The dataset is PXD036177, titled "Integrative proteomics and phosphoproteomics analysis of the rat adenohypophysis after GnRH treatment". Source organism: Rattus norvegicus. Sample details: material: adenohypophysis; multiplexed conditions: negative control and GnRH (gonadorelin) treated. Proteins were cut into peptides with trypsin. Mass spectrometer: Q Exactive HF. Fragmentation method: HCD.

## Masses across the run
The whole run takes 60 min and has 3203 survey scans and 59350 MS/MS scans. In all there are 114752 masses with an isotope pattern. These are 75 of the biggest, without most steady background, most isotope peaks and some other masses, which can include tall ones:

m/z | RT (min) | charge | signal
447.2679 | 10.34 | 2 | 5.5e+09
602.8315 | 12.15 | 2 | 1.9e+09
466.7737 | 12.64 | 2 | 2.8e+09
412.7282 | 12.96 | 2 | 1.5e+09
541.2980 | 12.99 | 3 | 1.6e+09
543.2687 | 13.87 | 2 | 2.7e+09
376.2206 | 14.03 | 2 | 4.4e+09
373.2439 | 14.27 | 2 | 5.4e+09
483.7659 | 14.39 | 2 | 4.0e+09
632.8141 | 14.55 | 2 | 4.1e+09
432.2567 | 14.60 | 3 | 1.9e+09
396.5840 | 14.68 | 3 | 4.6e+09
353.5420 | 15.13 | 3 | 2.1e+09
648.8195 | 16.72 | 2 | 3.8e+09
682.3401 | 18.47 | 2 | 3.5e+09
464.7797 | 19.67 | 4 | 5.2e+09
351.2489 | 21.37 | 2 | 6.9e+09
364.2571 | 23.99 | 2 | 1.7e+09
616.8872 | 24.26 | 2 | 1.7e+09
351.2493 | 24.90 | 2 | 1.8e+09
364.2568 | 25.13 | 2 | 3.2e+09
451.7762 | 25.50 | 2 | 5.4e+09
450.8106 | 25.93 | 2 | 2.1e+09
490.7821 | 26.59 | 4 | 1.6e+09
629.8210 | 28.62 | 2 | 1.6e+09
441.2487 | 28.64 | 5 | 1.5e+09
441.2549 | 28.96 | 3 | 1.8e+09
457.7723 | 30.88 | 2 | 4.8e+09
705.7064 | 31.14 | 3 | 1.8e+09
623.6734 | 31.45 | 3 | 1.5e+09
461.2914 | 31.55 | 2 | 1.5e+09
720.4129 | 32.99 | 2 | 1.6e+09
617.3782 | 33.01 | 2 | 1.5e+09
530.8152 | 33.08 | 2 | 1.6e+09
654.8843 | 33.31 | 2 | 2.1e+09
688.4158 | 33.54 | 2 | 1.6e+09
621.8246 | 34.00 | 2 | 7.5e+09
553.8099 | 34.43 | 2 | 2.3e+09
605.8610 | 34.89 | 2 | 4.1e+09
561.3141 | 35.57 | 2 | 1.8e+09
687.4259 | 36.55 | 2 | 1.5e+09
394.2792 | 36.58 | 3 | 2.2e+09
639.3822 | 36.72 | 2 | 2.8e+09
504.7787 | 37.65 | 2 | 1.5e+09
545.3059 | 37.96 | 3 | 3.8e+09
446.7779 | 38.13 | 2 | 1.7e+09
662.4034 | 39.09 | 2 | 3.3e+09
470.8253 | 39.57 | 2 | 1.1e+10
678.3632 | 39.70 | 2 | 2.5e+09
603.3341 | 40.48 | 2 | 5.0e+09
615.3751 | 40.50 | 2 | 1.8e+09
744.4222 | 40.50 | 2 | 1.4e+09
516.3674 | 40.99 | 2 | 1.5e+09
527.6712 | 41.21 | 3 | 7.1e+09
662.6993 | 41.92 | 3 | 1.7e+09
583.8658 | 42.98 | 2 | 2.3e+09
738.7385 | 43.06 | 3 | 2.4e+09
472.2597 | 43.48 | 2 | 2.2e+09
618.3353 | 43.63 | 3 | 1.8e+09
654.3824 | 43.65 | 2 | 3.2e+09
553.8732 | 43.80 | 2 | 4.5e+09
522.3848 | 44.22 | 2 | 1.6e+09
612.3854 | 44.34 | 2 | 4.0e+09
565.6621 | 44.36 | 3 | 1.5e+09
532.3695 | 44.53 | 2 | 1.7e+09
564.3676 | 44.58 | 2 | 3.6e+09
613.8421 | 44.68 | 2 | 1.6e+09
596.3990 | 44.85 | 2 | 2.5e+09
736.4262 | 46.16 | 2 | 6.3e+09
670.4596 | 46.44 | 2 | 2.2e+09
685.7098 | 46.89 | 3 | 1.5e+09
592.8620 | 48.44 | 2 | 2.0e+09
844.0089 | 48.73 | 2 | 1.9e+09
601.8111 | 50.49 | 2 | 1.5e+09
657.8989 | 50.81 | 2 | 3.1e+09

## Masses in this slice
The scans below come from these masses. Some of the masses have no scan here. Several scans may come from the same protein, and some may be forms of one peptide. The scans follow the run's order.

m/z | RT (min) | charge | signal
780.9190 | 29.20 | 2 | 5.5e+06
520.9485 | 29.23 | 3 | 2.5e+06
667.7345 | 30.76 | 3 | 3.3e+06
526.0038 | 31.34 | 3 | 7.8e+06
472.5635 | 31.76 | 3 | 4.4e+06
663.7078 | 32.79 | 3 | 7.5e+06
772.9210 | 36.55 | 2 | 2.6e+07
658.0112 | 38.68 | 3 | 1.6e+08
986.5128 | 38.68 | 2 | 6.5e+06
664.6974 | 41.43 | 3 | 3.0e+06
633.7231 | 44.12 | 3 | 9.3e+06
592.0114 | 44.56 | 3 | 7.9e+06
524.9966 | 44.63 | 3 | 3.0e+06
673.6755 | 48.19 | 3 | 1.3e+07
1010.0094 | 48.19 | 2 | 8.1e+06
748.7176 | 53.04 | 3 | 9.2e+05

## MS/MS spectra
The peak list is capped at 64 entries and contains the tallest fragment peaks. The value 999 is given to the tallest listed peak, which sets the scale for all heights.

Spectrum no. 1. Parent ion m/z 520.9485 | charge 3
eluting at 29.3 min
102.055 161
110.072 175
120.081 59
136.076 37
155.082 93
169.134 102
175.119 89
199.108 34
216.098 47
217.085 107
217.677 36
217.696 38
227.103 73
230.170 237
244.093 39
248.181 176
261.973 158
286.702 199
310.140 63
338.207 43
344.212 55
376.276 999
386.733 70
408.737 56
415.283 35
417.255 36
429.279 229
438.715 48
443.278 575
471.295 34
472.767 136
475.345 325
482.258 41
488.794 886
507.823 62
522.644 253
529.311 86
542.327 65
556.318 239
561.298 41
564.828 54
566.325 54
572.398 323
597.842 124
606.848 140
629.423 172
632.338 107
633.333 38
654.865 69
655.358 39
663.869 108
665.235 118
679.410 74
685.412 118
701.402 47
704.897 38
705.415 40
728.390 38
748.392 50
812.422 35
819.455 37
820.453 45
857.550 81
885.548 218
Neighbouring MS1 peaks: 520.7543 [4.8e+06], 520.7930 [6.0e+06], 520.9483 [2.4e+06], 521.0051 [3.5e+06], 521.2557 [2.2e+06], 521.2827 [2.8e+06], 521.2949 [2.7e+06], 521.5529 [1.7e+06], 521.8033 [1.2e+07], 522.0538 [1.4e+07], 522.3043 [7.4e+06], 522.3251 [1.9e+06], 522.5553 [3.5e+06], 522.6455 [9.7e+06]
What each peak is: 175.119 -> y1 +R, 561.298 -> y5, 632.338 -> y6 +A, 438.715 -> y8++ +PM[+15.9949], 344.212 -> b1 +[+229.1629]-N, 443.278 -> b2 +V, 685.412 -> b4 +IE, 812.422 -> y8-CH4SO, 415.283 -> a2, 102.055 -> E immonium, 230.170 -> intact tag
ID: [+229.1629]-NVIEPM[+15.9949]ASEGLR - 90%
From: Plasma membrane calcium-transporting ATPase 4 (Atp2b4, Q64542)

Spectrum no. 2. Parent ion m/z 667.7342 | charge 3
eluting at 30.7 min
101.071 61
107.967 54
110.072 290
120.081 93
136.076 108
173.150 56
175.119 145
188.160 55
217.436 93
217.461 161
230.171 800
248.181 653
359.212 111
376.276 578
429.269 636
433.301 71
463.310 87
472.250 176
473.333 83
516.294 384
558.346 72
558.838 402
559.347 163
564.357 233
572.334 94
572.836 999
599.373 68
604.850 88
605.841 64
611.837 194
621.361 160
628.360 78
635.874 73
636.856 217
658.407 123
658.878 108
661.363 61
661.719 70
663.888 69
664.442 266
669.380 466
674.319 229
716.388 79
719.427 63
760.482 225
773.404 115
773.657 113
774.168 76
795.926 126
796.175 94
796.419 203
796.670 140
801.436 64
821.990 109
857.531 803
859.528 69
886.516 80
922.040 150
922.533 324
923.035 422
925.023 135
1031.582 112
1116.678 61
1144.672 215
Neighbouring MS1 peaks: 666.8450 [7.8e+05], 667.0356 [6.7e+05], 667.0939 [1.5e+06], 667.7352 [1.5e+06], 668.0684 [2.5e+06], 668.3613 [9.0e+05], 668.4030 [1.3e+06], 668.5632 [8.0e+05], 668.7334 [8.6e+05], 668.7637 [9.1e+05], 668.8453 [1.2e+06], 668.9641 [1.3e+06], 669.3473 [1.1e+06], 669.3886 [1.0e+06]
What each peak is: 376.276 -> y1 +K[+229.1629], 463.310 -> y2 +S, 564.357 -> y3 +T, 760.482 -> y5 +PV, 857.531 -> y6 +P, 429.269 -> y6++, 664.442 -> y8++ +K[+229.1629]I, 821.990 -> y11++ +AED, 359.212 -> b1 +[+229.1629]-E, 674.319 -> b4 +AED, 1031.582 -> b5 +K[+229.1629], 516.294 -> b5++, 1144.672 -> b6 +I, 572.836 -> b6++, 621.361 -> b7++ +P, 719.427 -> b9++ +PV, 230.171 -> intact tag
ID: [+229.1629]-EAEDK[+229.1629]IPPVTSK[+229.1629] - 99%
From: Regulatory factor X5 (Rfx5, A0ABK0L0N8)

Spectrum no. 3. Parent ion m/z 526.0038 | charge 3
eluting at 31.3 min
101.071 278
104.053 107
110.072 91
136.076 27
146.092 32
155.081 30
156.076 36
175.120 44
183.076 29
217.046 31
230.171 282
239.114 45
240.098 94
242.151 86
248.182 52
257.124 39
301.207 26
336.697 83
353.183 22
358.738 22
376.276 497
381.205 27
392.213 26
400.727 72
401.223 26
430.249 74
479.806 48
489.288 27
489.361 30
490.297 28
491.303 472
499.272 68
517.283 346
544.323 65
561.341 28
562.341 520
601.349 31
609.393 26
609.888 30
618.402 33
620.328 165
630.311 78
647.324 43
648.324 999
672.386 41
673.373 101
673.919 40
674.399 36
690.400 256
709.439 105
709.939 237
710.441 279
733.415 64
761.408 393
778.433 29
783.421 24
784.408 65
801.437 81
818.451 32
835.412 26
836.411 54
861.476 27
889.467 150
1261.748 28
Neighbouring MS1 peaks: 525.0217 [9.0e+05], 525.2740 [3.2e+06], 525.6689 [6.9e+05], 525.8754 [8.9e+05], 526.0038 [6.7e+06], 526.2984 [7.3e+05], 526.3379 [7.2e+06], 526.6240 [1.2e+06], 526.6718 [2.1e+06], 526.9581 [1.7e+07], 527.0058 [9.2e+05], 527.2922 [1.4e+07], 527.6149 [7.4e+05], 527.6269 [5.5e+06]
What each peak is: 376.276 -> y1 +K[+229.1629], 489.361 -> y2 +L, 618.402 -> y3 +E, 609.393 -> y6++ +K[+229.1629]LE, 358.738 -> b2++ +[+229.1629]-EK[+229.1629], 479.806 -> b4++ +LE, 544.323 -> b5++ +E, 230.171 -> intact tag
ID: [+229.1629]-EK[+229.1629]LEELK[+229.1629] - 60% / [+229.1629]-K[+229.1629]EIEELK[+229.1629] - 15% / [+229.1629]-EEK[+229.1629]IELK[+229.1629] - 5% / [+229.1629]-EK[+229.1629]LEEIK[+229.1629] - 5%
From: RNA-binding protein Luc7-like (Luc7l2, B2RYP6), if the peptide is right
Further peaks fit a co-eluting peptide: [+229.1629]-AESMLQQADK[+229.1629] (3+), giving 430.249 -> b2, 491.303 -> y2, 517.283 -> b3, 562.341 -> y3, 648.324 -> b4, 690.400 -> y4, 761.408 -> b5, 818.451 -> y5, 889.467 -> b6

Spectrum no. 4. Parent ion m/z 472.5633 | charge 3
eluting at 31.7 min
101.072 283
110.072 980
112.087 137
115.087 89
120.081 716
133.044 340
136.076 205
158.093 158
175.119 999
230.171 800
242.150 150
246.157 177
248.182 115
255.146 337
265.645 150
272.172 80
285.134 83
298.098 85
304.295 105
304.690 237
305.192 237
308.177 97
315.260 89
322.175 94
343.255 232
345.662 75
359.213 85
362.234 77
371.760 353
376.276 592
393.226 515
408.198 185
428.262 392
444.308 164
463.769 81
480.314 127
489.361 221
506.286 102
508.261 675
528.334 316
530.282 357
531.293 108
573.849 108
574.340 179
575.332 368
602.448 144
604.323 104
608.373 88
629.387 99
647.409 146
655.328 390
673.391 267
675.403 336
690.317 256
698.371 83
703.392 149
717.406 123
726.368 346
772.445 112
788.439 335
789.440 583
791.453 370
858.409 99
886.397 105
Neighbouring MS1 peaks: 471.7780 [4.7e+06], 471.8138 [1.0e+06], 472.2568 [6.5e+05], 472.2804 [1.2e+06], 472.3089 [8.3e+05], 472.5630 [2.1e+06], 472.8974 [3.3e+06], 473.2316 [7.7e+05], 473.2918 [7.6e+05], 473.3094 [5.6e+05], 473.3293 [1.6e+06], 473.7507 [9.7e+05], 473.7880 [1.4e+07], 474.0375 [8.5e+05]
What each peak is: 175.119 -> y1 +R, 246.157 -> y2 +A, 530.282 -> y4 +HF, 265.645 -> y4++, 690.317 -> y5 +C[+57.0215], 345.662 -> y5++, 508.261 -> b2 +[+229.1629]-YD, 655.328 -> b3 +F, 726.368 -> b4 +A, 886.397 -> b5 +C[+57.0215], 158.093 -> y1-NH3, 698.371 -> a4, 110.072 -> H immonium, 112.087 -> R-NH3 immonium, 120.081 -> F immonium, 133.044 -> C(cam) immonium, 136.076 -> Y immonium, 230.171 -> intact tag
ID: [+229.1629]-YDFAC[+57.0215]HFAR - 99%
From: Zinc finger protein Pegasus (Ikzf5, A6HWW7)

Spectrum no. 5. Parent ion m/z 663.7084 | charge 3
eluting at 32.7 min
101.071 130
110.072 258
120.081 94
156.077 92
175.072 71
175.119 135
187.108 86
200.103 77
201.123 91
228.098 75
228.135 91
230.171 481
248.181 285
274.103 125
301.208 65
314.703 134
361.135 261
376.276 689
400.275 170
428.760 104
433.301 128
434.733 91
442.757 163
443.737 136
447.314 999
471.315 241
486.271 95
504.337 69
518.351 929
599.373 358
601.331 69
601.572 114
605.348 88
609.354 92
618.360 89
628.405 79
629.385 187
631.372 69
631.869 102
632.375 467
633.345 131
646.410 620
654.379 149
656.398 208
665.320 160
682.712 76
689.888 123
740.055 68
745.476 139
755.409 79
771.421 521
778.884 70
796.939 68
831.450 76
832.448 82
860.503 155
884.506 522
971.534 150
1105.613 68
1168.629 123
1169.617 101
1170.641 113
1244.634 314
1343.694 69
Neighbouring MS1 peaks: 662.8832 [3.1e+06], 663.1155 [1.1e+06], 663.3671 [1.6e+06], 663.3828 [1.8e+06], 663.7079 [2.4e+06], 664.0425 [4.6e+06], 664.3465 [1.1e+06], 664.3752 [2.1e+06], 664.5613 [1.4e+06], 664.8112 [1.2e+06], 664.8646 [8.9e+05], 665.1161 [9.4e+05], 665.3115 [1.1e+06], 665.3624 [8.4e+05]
What each peak is: 376.276 -> y1 +K[+229.1629], 447.314 -> y2 +A, 518.351 -> y3 +A, 646.410 -> y4 +Q, 745.476 -> y5 +V, 860.503 -> y6 +D, 1105.613 -> y9 +SSA, 301.208 -> b1 +[+229.1629]-A, 400.275 -> b2 +V, 471.315 -> b3 +A, 599.373 -> b4 +Q, 656.398 -> b5 +G, 771.421 -> b6 +N[+0.9840], 884.506 -> b7 +L, 971.534 -> b8 +S, 1244.634 -> b11 +SAD, 1343.694 -> b12 +V, 629.385 -> y4-NH3, 601.331 -> y10-NH3++, 175.072 -> internal SS, 200.103 -> internal AQ, 201.123 -> internal LS, 228.135 -> internal VQ, 274.103 -> internal SAD, 361.135 -> internal SSAD, 101.071 -> Q immonium, 230.171 -> intact tag
ID: [+229.1629]-AVAQGN[+0.9840]LSSADVQAAK[+229.1629] - 99%
From: Cytochrome b-c1 complex subunit 2, mitochondrial (Uqcrc2, P32551)

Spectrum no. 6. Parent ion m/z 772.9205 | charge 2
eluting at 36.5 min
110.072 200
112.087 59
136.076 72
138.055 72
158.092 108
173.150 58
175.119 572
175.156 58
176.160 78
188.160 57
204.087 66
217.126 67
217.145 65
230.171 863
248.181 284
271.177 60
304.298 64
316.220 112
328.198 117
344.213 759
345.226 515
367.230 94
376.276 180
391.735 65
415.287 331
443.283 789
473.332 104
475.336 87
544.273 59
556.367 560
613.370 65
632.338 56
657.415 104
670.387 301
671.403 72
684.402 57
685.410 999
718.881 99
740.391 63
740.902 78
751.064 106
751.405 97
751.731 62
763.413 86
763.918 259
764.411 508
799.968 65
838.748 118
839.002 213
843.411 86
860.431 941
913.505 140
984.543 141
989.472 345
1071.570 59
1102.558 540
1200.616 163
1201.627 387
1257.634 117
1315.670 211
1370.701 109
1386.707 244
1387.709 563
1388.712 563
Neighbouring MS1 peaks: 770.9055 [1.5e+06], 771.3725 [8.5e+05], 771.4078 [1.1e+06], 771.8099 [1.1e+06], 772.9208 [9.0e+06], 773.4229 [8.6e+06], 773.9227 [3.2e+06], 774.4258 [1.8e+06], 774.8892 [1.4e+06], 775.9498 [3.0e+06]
Compared with scan 1, this peptide measures about 16.00 Da lighter. Recurring here: that scan's b1, b2, b4, y1 and y6.
What each peak is: 175.119 -> y1 +R, 345.226 -> y3 +GL, 632.338 -> y6 +ASE, 860.431 -> y8 +PM, 989.472 -> y9 +E, 1102.558 -> y10 +I, 1201.627 -> y11 +V, 344.213 -> b1 +[+229.1629]-N, 443.283 -> b2 +V, 556.367 -> b3 +I, 685.410 -> b4 +E, 913.505 -> b6 +PM, 984.543 -> b7 +A, 1071.570 -> b8 +S, 1200.616 -> b9 +E, 1257.634 -> b10 +G, 158.092 -> y1-NH3, 271.177 -> y2-NH3, 328.198 -> y3-NH3, 544.273 -> y5-NH3, 843.411 -> y8-NH3, 316.220 -> a1, 415.287 -> a2, 657.415 -> a4, 763.918 -> parent-H2O++, 764.411 -> parent-NH3++, 112.087 -> R-NH3 immonium, 230.171 -> intact tag
ID: [+229.1629]-NVIEPMASEGLR - 99%
From: Plasma membrane calcium-transporting ATPase 4 (Atp2b4, Q64542)

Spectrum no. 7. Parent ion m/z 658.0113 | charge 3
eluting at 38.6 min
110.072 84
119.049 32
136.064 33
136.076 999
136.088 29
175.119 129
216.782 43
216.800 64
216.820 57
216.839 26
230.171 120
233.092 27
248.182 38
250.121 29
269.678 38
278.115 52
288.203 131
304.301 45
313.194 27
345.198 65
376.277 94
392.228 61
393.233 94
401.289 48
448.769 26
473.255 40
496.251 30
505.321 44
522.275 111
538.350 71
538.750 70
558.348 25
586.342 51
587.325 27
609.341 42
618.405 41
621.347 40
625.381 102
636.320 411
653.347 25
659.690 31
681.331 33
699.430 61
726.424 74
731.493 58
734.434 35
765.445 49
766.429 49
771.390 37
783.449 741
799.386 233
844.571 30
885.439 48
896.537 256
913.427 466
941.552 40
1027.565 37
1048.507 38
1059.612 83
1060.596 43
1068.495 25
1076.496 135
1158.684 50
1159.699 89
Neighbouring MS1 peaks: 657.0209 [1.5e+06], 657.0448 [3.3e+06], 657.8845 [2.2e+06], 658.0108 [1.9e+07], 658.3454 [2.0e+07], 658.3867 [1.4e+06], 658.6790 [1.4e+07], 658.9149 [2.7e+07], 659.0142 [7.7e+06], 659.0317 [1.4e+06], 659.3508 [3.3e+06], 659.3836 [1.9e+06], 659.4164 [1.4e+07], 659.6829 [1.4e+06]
What each peak is: 175.119 -> y1 +R, 288.203 -> y2 +L, 401.289 -> y3 +L, 538.350 -> y4 +H, 269.678 -> y4++, 625.381 -> y5 +S, 313.194 -> y5++, 726.424 -> y6 +T, 783.449 -> y7 +G, 392.228 -> y7++, 896.537 -> y8 +L, 448.769 -> y8++, 587.325 -> y10++ +NY, 393.233 -> b1 +[+229.1629]-Y, 522.275 -> b2 +E, 636.320 -> b3 +N, 799.386 -> b4 +Y, 913.427 -> b5 +N, 1076.496 -> b6 +Y, 765.445 -> y7-H2O, 766.429 -> y7-NH3, 771.390 -> a4, 250.121 -> internal NY-CO, 278.115 -> internal NY, 110.072 -> H immonium, 136.076 -> Y immonium, 230.171 -> intact tag
ID: [+229.1629]-YENYNYLGTSHLLR - 99%
From: Cytochrome b-c1 complex subunit 2, mitochondrial (Uqcrc2, P32551)
Further peaks fit a co-eluting peptide: [+229.1629]-DQILLEK[+229.1629] (2+), giving 376.277 -> y1, 473.255 -> b2, 505.321 -> y2, 586.342 -> b3, 618.405 -> y3, 699.430 -> b4, 731.493 -> y4, 844.571 -> y5, 941.552 -> b6

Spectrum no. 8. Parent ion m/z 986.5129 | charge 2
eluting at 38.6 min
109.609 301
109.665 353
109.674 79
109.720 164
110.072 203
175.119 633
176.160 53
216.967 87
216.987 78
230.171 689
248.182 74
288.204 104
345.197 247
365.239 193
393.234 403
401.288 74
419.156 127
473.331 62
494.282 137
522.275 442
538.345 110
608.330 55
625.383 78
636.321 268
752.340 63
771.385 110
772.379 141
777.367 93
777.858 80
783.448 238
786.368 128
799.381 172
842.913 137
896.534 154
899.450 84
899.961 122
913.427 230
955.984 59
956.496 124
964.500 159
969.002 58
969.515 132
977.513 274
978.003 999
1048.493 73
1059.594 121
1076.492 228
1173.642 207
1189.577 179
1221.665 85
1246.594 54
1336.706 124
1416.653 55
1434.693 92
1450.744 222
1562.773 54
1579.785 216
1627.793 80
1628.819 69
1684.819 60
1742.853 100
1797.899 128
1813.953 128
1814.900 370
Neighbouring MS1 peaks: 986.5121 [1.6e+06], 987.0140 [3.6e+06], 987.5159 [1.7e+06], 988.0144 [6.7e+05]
The same neutral mass as scan 7, in a different charge state and at about the same time. The peaks in common include scan 7's b6, y1, y2, y3, y4, y5, y7 and y8.
What each peak is: 175.119 -> y1 +R, 288.204 -> y2 +L, 401.288 -> y3 +L, 538.345 -> y4 +H, 625.383 -> y5 +S, 783.448 -> y7 +GT, 896.534 -> y8 +L, 1059.594 -> y9 +Y, 1173.642 -> y10 +N, 1336.706 -> y11 +Y, 1450.744 -> y12 +N, 1579.785 -> y13 +E, 393.234 -> b1 +[+229.1629]-Y, 522.275 -> b2 +E, 636.321 -> b3 +N, 799.381 -> b4 +Y, 913.427 -> b5 +N, 1076.492 -> b6 +Y, 1189.577 -> b7 +L, 1246.594 -> b8 +G, 1434.693 -> b10 +TS, 786.368 -> b11++ +H, 1684.819 -> b12 +L, 842.913 -> b12++, 1797.899 -> b13 +L, 899.450 -> b13++, 1562.773 -> y13-NH3, 1416.653 -> b10-H2O, 777.367 -> b11-H2O++, 777.858 -> b11-NH3++, 365.239 -> a1, 494.282 -> a2, 608.330 -> a3, 771.385 -> a4, 1048.493 -> a6, 977.513 -> parent-H2O++, 978.003 -> parent-NH3++, 110.072 -> H immonium, 230.171 -> intact tag
ID: [+229.1629]-YENYNYLGTSHLLR - 99%
From: Cytochrome b-c1 complex subunit 2, mitochondrial (Uqcrc2, P32551)

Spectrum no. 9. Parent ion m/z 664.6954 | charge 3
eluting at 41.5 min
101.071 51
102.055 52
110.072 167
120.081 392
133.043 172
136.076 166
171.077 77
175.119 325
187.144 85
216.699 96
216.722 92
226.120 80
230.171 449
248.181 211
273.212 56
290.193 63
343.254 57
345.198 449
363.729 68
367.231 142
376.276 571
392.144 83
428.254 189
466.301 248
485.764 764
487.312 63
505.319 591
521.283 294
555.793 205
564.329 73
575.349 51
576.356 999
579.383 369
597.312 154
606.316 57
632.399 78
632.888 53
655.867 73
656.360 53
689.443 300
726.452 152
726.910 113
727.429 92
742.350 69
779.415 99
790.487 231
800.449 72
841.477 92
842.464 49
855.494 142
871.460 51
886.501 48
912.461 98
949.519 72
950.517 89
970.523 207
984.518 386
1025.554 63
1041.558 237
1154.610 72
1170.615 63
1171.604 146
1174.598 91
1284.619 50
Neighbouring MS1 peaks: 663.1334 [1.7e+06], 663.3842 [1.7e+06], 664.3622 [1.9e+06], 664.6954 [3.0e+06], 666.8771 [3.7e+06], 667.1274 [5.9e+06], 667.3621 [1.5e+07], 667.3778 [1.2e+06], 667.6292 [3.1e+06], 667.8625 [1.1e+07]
What each peak is: 376.276 -> y1 +K[+229.1629], 505.319 -> y2 +E, 576.356 -> y3 +A, 689.443 -> y4 +L, 790.487 -> y5 +T, 950.517 -> y6 +C[+57.0215], 367.231 -> b1 +[+229.1629]-H, 466.301 -> b2 +V, 579.383 -> b3 +L, 290.193 -> b3++, 726.452 -> b4 +F, 363.729 -> b4++, 855.494 -> b5 +E, 428.254 -> b5++, 970.523 -> b6 +D, 485.764 -> b6++, 1041.558 -> b7 +A, 521.283 -> b7++, 487.312 -> y2-H2O, 1284.619 -> b9-H2O, 392.144 -> internal FED, 102.055 -> E immonium, 110.072 -> H immonium, 120.081 -> F immonium, 133.043 -> C(cam) immonium, 230.171 -> intact tag
ID: [+229.1629]-HVLFEDAC[+57.0215]TLAEK[+229.1629] via the M+1 peak - 99%
From: Ras-related protein Rab-19 (Rab19, Q5M7U5)

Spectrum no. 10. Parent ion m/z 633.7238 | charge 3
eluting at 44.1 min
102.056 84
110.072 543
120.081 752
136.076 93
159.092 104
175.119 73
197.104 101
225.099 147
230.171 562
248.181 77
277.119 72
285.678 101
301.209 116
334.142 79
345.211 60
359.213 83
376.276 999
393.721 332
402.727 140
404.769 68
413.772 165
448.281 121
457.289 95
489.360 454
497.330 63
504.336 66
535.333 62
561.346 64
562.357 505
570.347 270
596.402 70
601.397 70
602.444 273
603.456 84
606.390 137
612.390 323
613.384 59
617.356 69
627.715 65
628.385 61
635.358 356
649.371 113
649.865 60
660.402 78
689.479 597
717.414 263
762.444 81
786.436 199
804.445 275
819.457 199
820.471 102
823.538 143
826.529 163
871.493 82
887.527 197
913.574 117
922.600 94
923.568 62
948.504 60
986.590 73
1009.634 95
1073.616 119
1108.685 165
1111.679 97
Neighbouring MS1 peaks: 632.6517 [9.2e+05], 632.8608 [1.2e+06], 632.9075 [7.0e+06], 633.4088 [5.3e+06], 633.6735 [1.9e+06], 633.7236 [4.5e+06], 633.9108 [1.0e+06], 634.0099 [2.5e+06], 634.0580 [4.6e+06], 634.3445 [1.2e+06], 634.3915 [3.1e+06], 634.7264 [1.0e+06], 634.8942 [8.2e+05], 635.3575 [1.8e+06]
What each peak is: 376.276 -> y1 +K[+229.1629], 489.360 -> y2 +L, 602.444 -> y3 +I, 689.479 -> y4 +S, 826.529 -> y5 +H, 413.772 -> y5++, 913.574 -> y6 +S, 457.289 -> y6++, 535.333 -> y8++ +GV, 660.402 -> b4, 717.414 -> b5 +G, 887.527 -> b7 +LG, 986.590 -> b8 +V, 1073.616 -> b9 +S, 649.371 -> b11++ +HS, 762.444 -> b13++ +IL, 404.769 -> y5-H2O++, 448.281 -> y6-H2O++, 497.330 -> b3-CH4SO, 612.390 -> parent-CH4SO+++, 627.715 -> parent-H2O+++, 197.104 -> internal SH-CO, 225.099 -> internal SH, 110.072 -> H immonium, 230.171 -> intact tag
ID: [+229.1629]-M[+15.9949]ALVGLGVSHSILK[+229.1629] - 99%
From: Cytochrome b-c1 complex subunit 2, mitochondrial (Uqcrc2, P32551)

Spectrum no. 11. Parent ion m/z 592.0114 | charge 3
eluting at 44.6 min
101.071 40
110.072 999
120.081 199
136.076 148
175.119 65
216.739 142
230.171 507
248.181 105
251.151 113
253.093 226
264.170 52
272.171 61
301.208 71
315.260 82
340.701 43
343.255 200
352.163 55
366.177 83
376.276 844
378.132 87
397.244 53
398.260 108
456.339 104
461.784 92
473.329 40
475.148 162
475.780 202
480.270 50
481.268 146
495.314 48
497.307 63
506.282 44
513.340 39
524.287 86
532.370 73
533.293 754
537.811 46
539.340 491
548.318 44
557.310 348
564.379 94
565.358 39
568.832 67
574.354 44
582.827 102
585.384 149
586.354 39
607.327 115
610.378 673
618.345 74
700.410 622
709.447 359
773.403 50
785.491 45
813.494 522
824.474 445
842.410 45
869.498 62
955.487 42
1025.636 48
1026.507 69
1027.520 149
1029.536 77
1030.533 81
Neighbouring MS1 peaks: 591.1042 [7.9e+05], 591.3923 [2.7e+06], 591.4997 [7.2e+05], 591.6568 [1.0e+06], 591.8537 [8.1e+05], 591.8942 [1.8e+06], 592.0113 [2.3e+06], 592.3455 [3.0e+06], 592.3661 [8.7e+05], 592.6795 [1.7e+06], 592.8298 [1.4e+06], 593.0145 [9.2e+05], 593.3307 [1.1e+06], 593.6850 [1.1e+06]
What each peak is: 376.276 -> y1 +K[+229.1629], 539.340 -> y2 +Y, 610.378 -> y3 +A, 709.447 -> y4 +V, 824.474 -> y5 +D, 481.268 -> y6++ +H, 537.811 -> y7++ +L, 343.255 -> b1 +[+229.1629]-I, 456.339 -> b2 +I, 585.384 -> b3 +E, 700.410 -> b4 +N[+0.9840], 813.494 -> b5 +L, 475.780 -> b6++ +H, 533.293 -> b7++ +D, 582.827 -> b8++ +V, 618.345 -> b9++ +A, 524.287 -> b7-H2O++, 315.260 -> a1, 251.151 -> internal LH, 253.093 -> internal HD, 352.163 -> internal HDV, 366.177 -> internal N[+0.9840]LH, 110.072 -> H immonium, 136.076 -> Y immonium, 230.171 -> intact tag
ID: [+229.1629]-IIEN[+0.9840]LHDVAYK[+229.1629] - 99%
From: Cytochrome b-c1 complex subunit 2, mitochondrial (Uqcrc2, P32551)

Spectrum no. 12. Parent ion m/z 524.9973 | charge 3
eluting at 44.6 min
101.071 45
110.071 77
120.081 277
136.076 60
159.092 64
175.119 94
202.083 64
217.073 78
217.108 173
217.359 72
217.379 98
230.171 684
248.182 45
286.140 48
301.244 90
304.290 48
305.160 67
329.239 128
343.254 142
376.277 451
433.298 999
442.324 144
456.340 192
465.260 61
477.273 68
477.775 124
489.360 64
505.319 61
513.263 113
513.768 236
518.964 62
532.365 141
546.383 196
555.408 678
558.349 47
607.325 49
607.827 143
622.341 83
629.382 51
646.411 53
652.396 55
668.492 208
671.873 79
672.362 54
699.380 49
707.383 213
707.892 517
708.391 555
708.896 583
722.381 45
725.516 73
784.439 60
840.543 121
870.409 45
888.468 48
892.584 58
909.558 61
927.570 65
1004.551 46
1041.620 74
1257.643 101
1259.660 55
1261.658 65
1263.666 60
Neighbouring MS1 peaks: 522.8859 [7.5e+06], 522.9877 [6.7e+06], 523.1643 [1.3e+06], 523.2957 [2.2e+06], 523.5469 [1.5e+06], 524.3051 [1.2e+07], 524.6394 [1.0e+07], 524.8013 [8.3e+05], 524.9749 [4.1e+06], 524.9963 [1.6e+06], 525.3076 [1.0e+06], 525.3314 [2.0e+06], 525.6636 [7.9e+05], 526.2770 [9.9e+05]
What each peak is: no assignments
ID: unassigned

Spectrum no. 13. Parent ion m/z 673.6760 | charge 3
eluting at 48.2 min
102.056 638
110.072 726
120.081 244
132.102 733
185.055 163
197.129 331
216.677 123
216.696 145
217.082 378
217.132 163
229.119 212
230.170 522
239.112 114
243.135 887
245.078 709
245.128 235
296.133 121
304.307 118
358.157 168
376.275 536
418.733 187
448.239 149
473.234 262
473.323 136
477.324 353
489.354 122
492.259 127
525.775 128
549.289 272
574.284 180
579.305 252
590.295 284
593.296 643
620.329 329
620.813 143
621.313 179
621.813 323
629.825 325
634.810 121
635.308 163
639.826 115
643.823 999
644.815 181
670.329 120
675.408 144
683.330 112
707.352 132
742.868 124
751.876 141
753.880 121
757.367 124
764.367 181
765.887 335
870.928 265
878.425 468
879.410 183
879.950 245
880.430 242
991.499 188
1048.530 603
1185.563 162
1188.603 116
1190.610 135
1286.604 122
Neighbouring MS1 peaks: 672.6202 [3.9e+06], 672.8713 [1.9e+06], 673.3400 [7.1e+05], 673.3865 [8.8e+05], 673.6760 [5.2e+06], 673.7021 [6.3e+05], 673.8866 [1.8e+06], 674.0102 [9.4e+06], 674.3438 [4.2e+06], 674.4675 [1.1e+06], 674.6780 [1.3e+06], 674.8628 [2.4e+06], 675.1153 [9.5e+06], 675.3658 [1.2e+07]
What each peak is: 132.102 -> y1 +L, 448.239 -> b2 +[+229.1629]-SM, 549.289 -> b3 +T, 620.329 -> b4 +A, 707.352 -> b5 +S, 764.367 -> b6 +G, 878.425 -> b7 +N, 991.499 -> b8 +L, 1048.530 -> b9 +G, 593.296 -> b10++ +H, 643.823 -> b11++ +T, 765.887 -> b13++ +PF, 879.950 -> b15++ +LD, 243.135 -> y2-H2O, 358.157 -> y3-H2O, 634.810 -> b11-H2O++, 635.308 -> b11-NH3++, 683.330 -> b12-H2O++, 757.367 -> b13-NH3++, 870.928 -> b15-H2O++, 217.082 -> internal DE-CO, 217.132 -> internal PF-CO, 229.119 -> internal LD, 239.112 -> internal HT, 245.078 -> internal DE, 245.128 -> internal PF, 296.133 -> internal GHT, 102.056 -> E immonium, 110.072 -> H immonium, 120.081 -> F immonium, 230.170 -> intact tag
ID: [+229.1629]-SMTASGNLGHTPFLDEL - 99%
From: Cytochrome b-c1 complex subunit 2, mitochondrial (Uqcrc2, P32551)

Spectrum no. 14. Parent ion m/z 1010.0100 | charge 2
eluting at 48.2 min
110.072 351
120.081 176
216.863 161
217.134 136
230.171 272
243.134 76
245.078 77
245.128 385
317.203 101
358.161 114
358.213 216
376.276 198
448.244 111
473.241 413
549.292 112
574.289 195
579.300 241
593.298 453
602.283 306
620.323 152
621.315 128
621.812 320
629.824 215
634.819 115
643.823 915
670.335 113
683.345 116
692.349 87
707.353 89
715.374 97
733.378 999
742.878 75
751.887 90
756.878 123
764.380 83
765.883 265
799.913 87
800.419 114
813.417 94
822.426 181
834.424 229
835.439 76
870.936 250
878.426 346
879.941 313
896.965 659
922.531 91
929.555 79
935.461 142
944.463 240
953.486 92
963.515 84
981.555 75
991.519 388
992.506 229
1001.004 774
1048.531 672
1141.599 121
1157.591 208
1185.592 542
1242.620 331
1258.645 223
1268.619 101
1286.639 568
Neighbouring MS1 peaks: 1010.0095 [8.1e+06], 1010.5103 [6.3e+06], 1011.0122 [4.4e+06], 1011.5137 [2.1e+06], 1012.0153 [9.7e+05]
Same neutral mass as scan 13, in a different charge state and at about the same time. Recurring here: that scan's b6, b7, b8, b9, b10++, b11++, b13++ and b15++.
What each peak is: 733.378 -> y6, 834.424 -> y7 +T, 1141.599 -> y10 +LGH, 317.203 -> b1 +[+229.1629]-S, 448.244 -> b2 +M, 549.292 -> b3 +T, 620.323 -> b4 +A, 764.380 -> b6 +SG, 878.426 -> b7 +N, 991.519 -> b8 +L, 1048.531 -> b9 +G, 1185.592 -> b10 +H, 593.298 -> b10++, 1286.639 -> b11 +T, 643.823 -> b11++, 692.349 -> b12++ +P, 765.883 -> b13++ +F, 822.426 -> b14++ +L, 879.941 -> b15++ +D, 944.463 -> b16++ +E, 243.134 -> y2-H2O, 358.161 -> y3-H2O, 715.374 -> y6-H2O, 1268.619 -> b11-H2O, 634.819 -> b11-H2O++, 683.345 -> b12-H2O++, 756.878 -> b13-H2O++, 813.417 -> b14-H2O++, 870.936 -> b15-H2O++, 935.461 -> b16-H2O++, 963.515 -> a8, 1157.591 -> a10, 1258.645 -> a11, 1001.004 -> parent-H2O++, 217.134 -> internal PF-CO, 245.078 -> internal DE, 245.128 -> internal PF, 358.213 -> internal PFL, 473.241 -> internal PFLD, 602.283 -> internal PFLDE, 110.072 -> H immonium, 120.081 -> F immonium, 230.171 -> intact tag
ID: [+229.1629]-SMTASGNLGHTPFLDEL - 99%
From: Cytochrome b-c1 complex subunit 2, mitochondrial (Uqcrc2, P32551)

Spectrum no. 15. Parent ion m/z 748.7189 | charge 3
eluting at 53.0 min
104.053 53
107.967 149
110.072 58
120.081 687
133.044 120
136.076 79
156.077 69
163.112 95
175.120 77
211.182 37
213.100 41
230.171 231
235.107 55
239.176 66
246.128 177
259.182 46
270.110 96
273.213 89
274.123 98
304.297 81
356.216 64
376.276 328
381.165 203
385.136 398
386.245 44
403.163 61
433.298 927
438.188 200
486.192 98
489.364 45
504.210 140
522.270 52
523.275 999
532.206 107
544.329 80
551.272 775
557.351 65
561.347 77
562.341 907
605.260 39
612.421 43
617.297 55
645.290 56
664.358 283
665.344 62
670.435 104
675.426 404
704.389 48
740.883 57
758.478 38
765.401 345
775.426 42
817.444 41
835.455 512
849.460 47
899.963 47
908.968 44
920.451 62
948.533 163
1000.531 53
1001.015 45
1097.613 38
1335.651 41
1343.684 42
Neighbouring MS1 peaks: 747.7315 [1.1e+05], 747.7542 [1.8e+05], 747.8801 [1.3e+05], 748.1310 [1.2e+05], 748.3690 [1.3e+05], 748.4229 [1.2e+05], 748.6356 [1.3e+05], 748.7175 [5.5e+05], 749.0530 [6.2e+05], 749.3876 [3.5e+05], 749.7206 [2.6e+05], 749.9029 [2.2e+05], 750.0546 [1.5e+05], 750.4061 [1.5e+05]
What each peak is: 376.276 -> y1 +K[+229.1629], 433.298 -> y2 +G, 562.341 -> y3 +E, 675.426 -> y4 +L, 835.455 -> y5 +C[+57.0215], 948.533 -> y6 +L, 381.165 -> b1 +[+229.1629]-C[+47.9847], 438.188 -> b2 +G, 551.272 -> b3 +I, 664.358 -> b4 +L, 765.401 -> b5 +T, 544.329 -> y3-H2O, 817.444 -> y5-H2O, 523.275 -> a3, 246.128 -> internal LC[+57.0215]-CO, 270.110 -> internal PGD, 274.123 -> internal LC[+57.0215], 385.136 -> internal PGDD, 403.163 -> internal C[+57.0215]LE, 532.206 -> internal PGDDF, 645.290 -> internal PGDDFL, 120.081 -> F immonium, 133.044 -> C(cam) immonium, 230.171 -> intact tag
ID: [+229.1629]-C[+47.9847]GILTPGDDFLC[+57.0215]LEGK[+229.1629] - 90%
From: Plasma membrane calcium-transporting ATPase 4 (Atp2b4, Q64542)

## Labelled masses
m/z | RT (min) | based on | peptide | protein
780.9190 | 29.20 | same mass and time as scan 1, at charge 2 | [+229.1629]-NVIEPM[+15.9949]ASEGLR | Atp2b4
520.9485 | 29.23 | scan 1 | [+229.1629]-NVIEPM[+15.9949]ASEGLR | Atp2b4
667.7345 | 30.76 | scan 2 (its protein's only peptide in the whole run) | [+229.1629]-EAEDK[+229.1629]IPPVTSK[+229.1629] | Rfx5 (rests on one peptide)
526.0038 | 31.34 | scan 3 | [+229.1629]-EK[+229.1629]LEELK[+229.1629] (uncertain) | Luc7l2, if the peptide is right
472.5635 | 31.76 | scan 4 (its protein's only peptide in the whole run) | [+229.1629]-YDFAC[+57.0215]HFAR | Ikzf5 (rests on one peptide)
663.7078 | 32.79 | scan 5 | [+229.1629]-AVAQGN[+0.9840]LSSADVQAAK[+229.1629] | Uqcrc2
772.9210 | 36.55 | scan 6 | [+229.1629]-NVIEPMASEGLR | Atp2b4
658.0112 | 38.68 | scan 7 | [+229.1629]-YENYNYLGTSHLLR | Uqcrc2
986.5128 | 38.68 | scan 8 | [+229.1629]-YENYNYLGTSHLLR | Uqcrc2
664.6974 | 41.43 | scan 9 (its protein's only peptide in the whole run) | [+229.1629]-HVLFEDAC[+57.0215]TLAEK[+229.1629] via the M+1 peak | Rab19 (rests on one peptide)
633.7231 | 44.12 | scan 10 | [+229.1629]-M[+15.9949]ALVGLGVSHSILK[+229.1629] | Uqcrc2
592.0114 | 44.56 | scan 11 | [+229.1629]-IIEN[+0.9840]LHDVAYK[+229.1629] | Uqcrc2
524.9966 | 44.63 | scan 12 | unknown | -
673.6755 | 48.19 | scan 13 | [+229.1629]-SMTASGNLGHTPFLDEL | Uqcrc2
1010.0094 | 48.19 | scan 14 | [+229.1629]-SMTASGNLGHTPFLDEL | Uqcrc2
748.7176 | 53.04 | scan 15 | [+229.1629]-C[+47.9847]GILTPGDDFLC[+57.0215]LEGK[+229.1629] | Atp2b4

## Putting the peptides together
- Scans 1, 6 and 15: 2 peptides of Plasma membrane calcium-transporting ATPase 4 (Atp2b4, Q64542). These scans cover residues 625-636 and 710-725 of its 1203 residues.
- Scans 5, 7, 8, 10, 11, 13 and 14: 5 peptides of Cytochrome b-c1 complex subunit 2, mitochondrial (Uqcrc2, P32551). These scans cover residues 70-83, 172-182, 217-230, 359-374 and 436-452 of its 452 residues.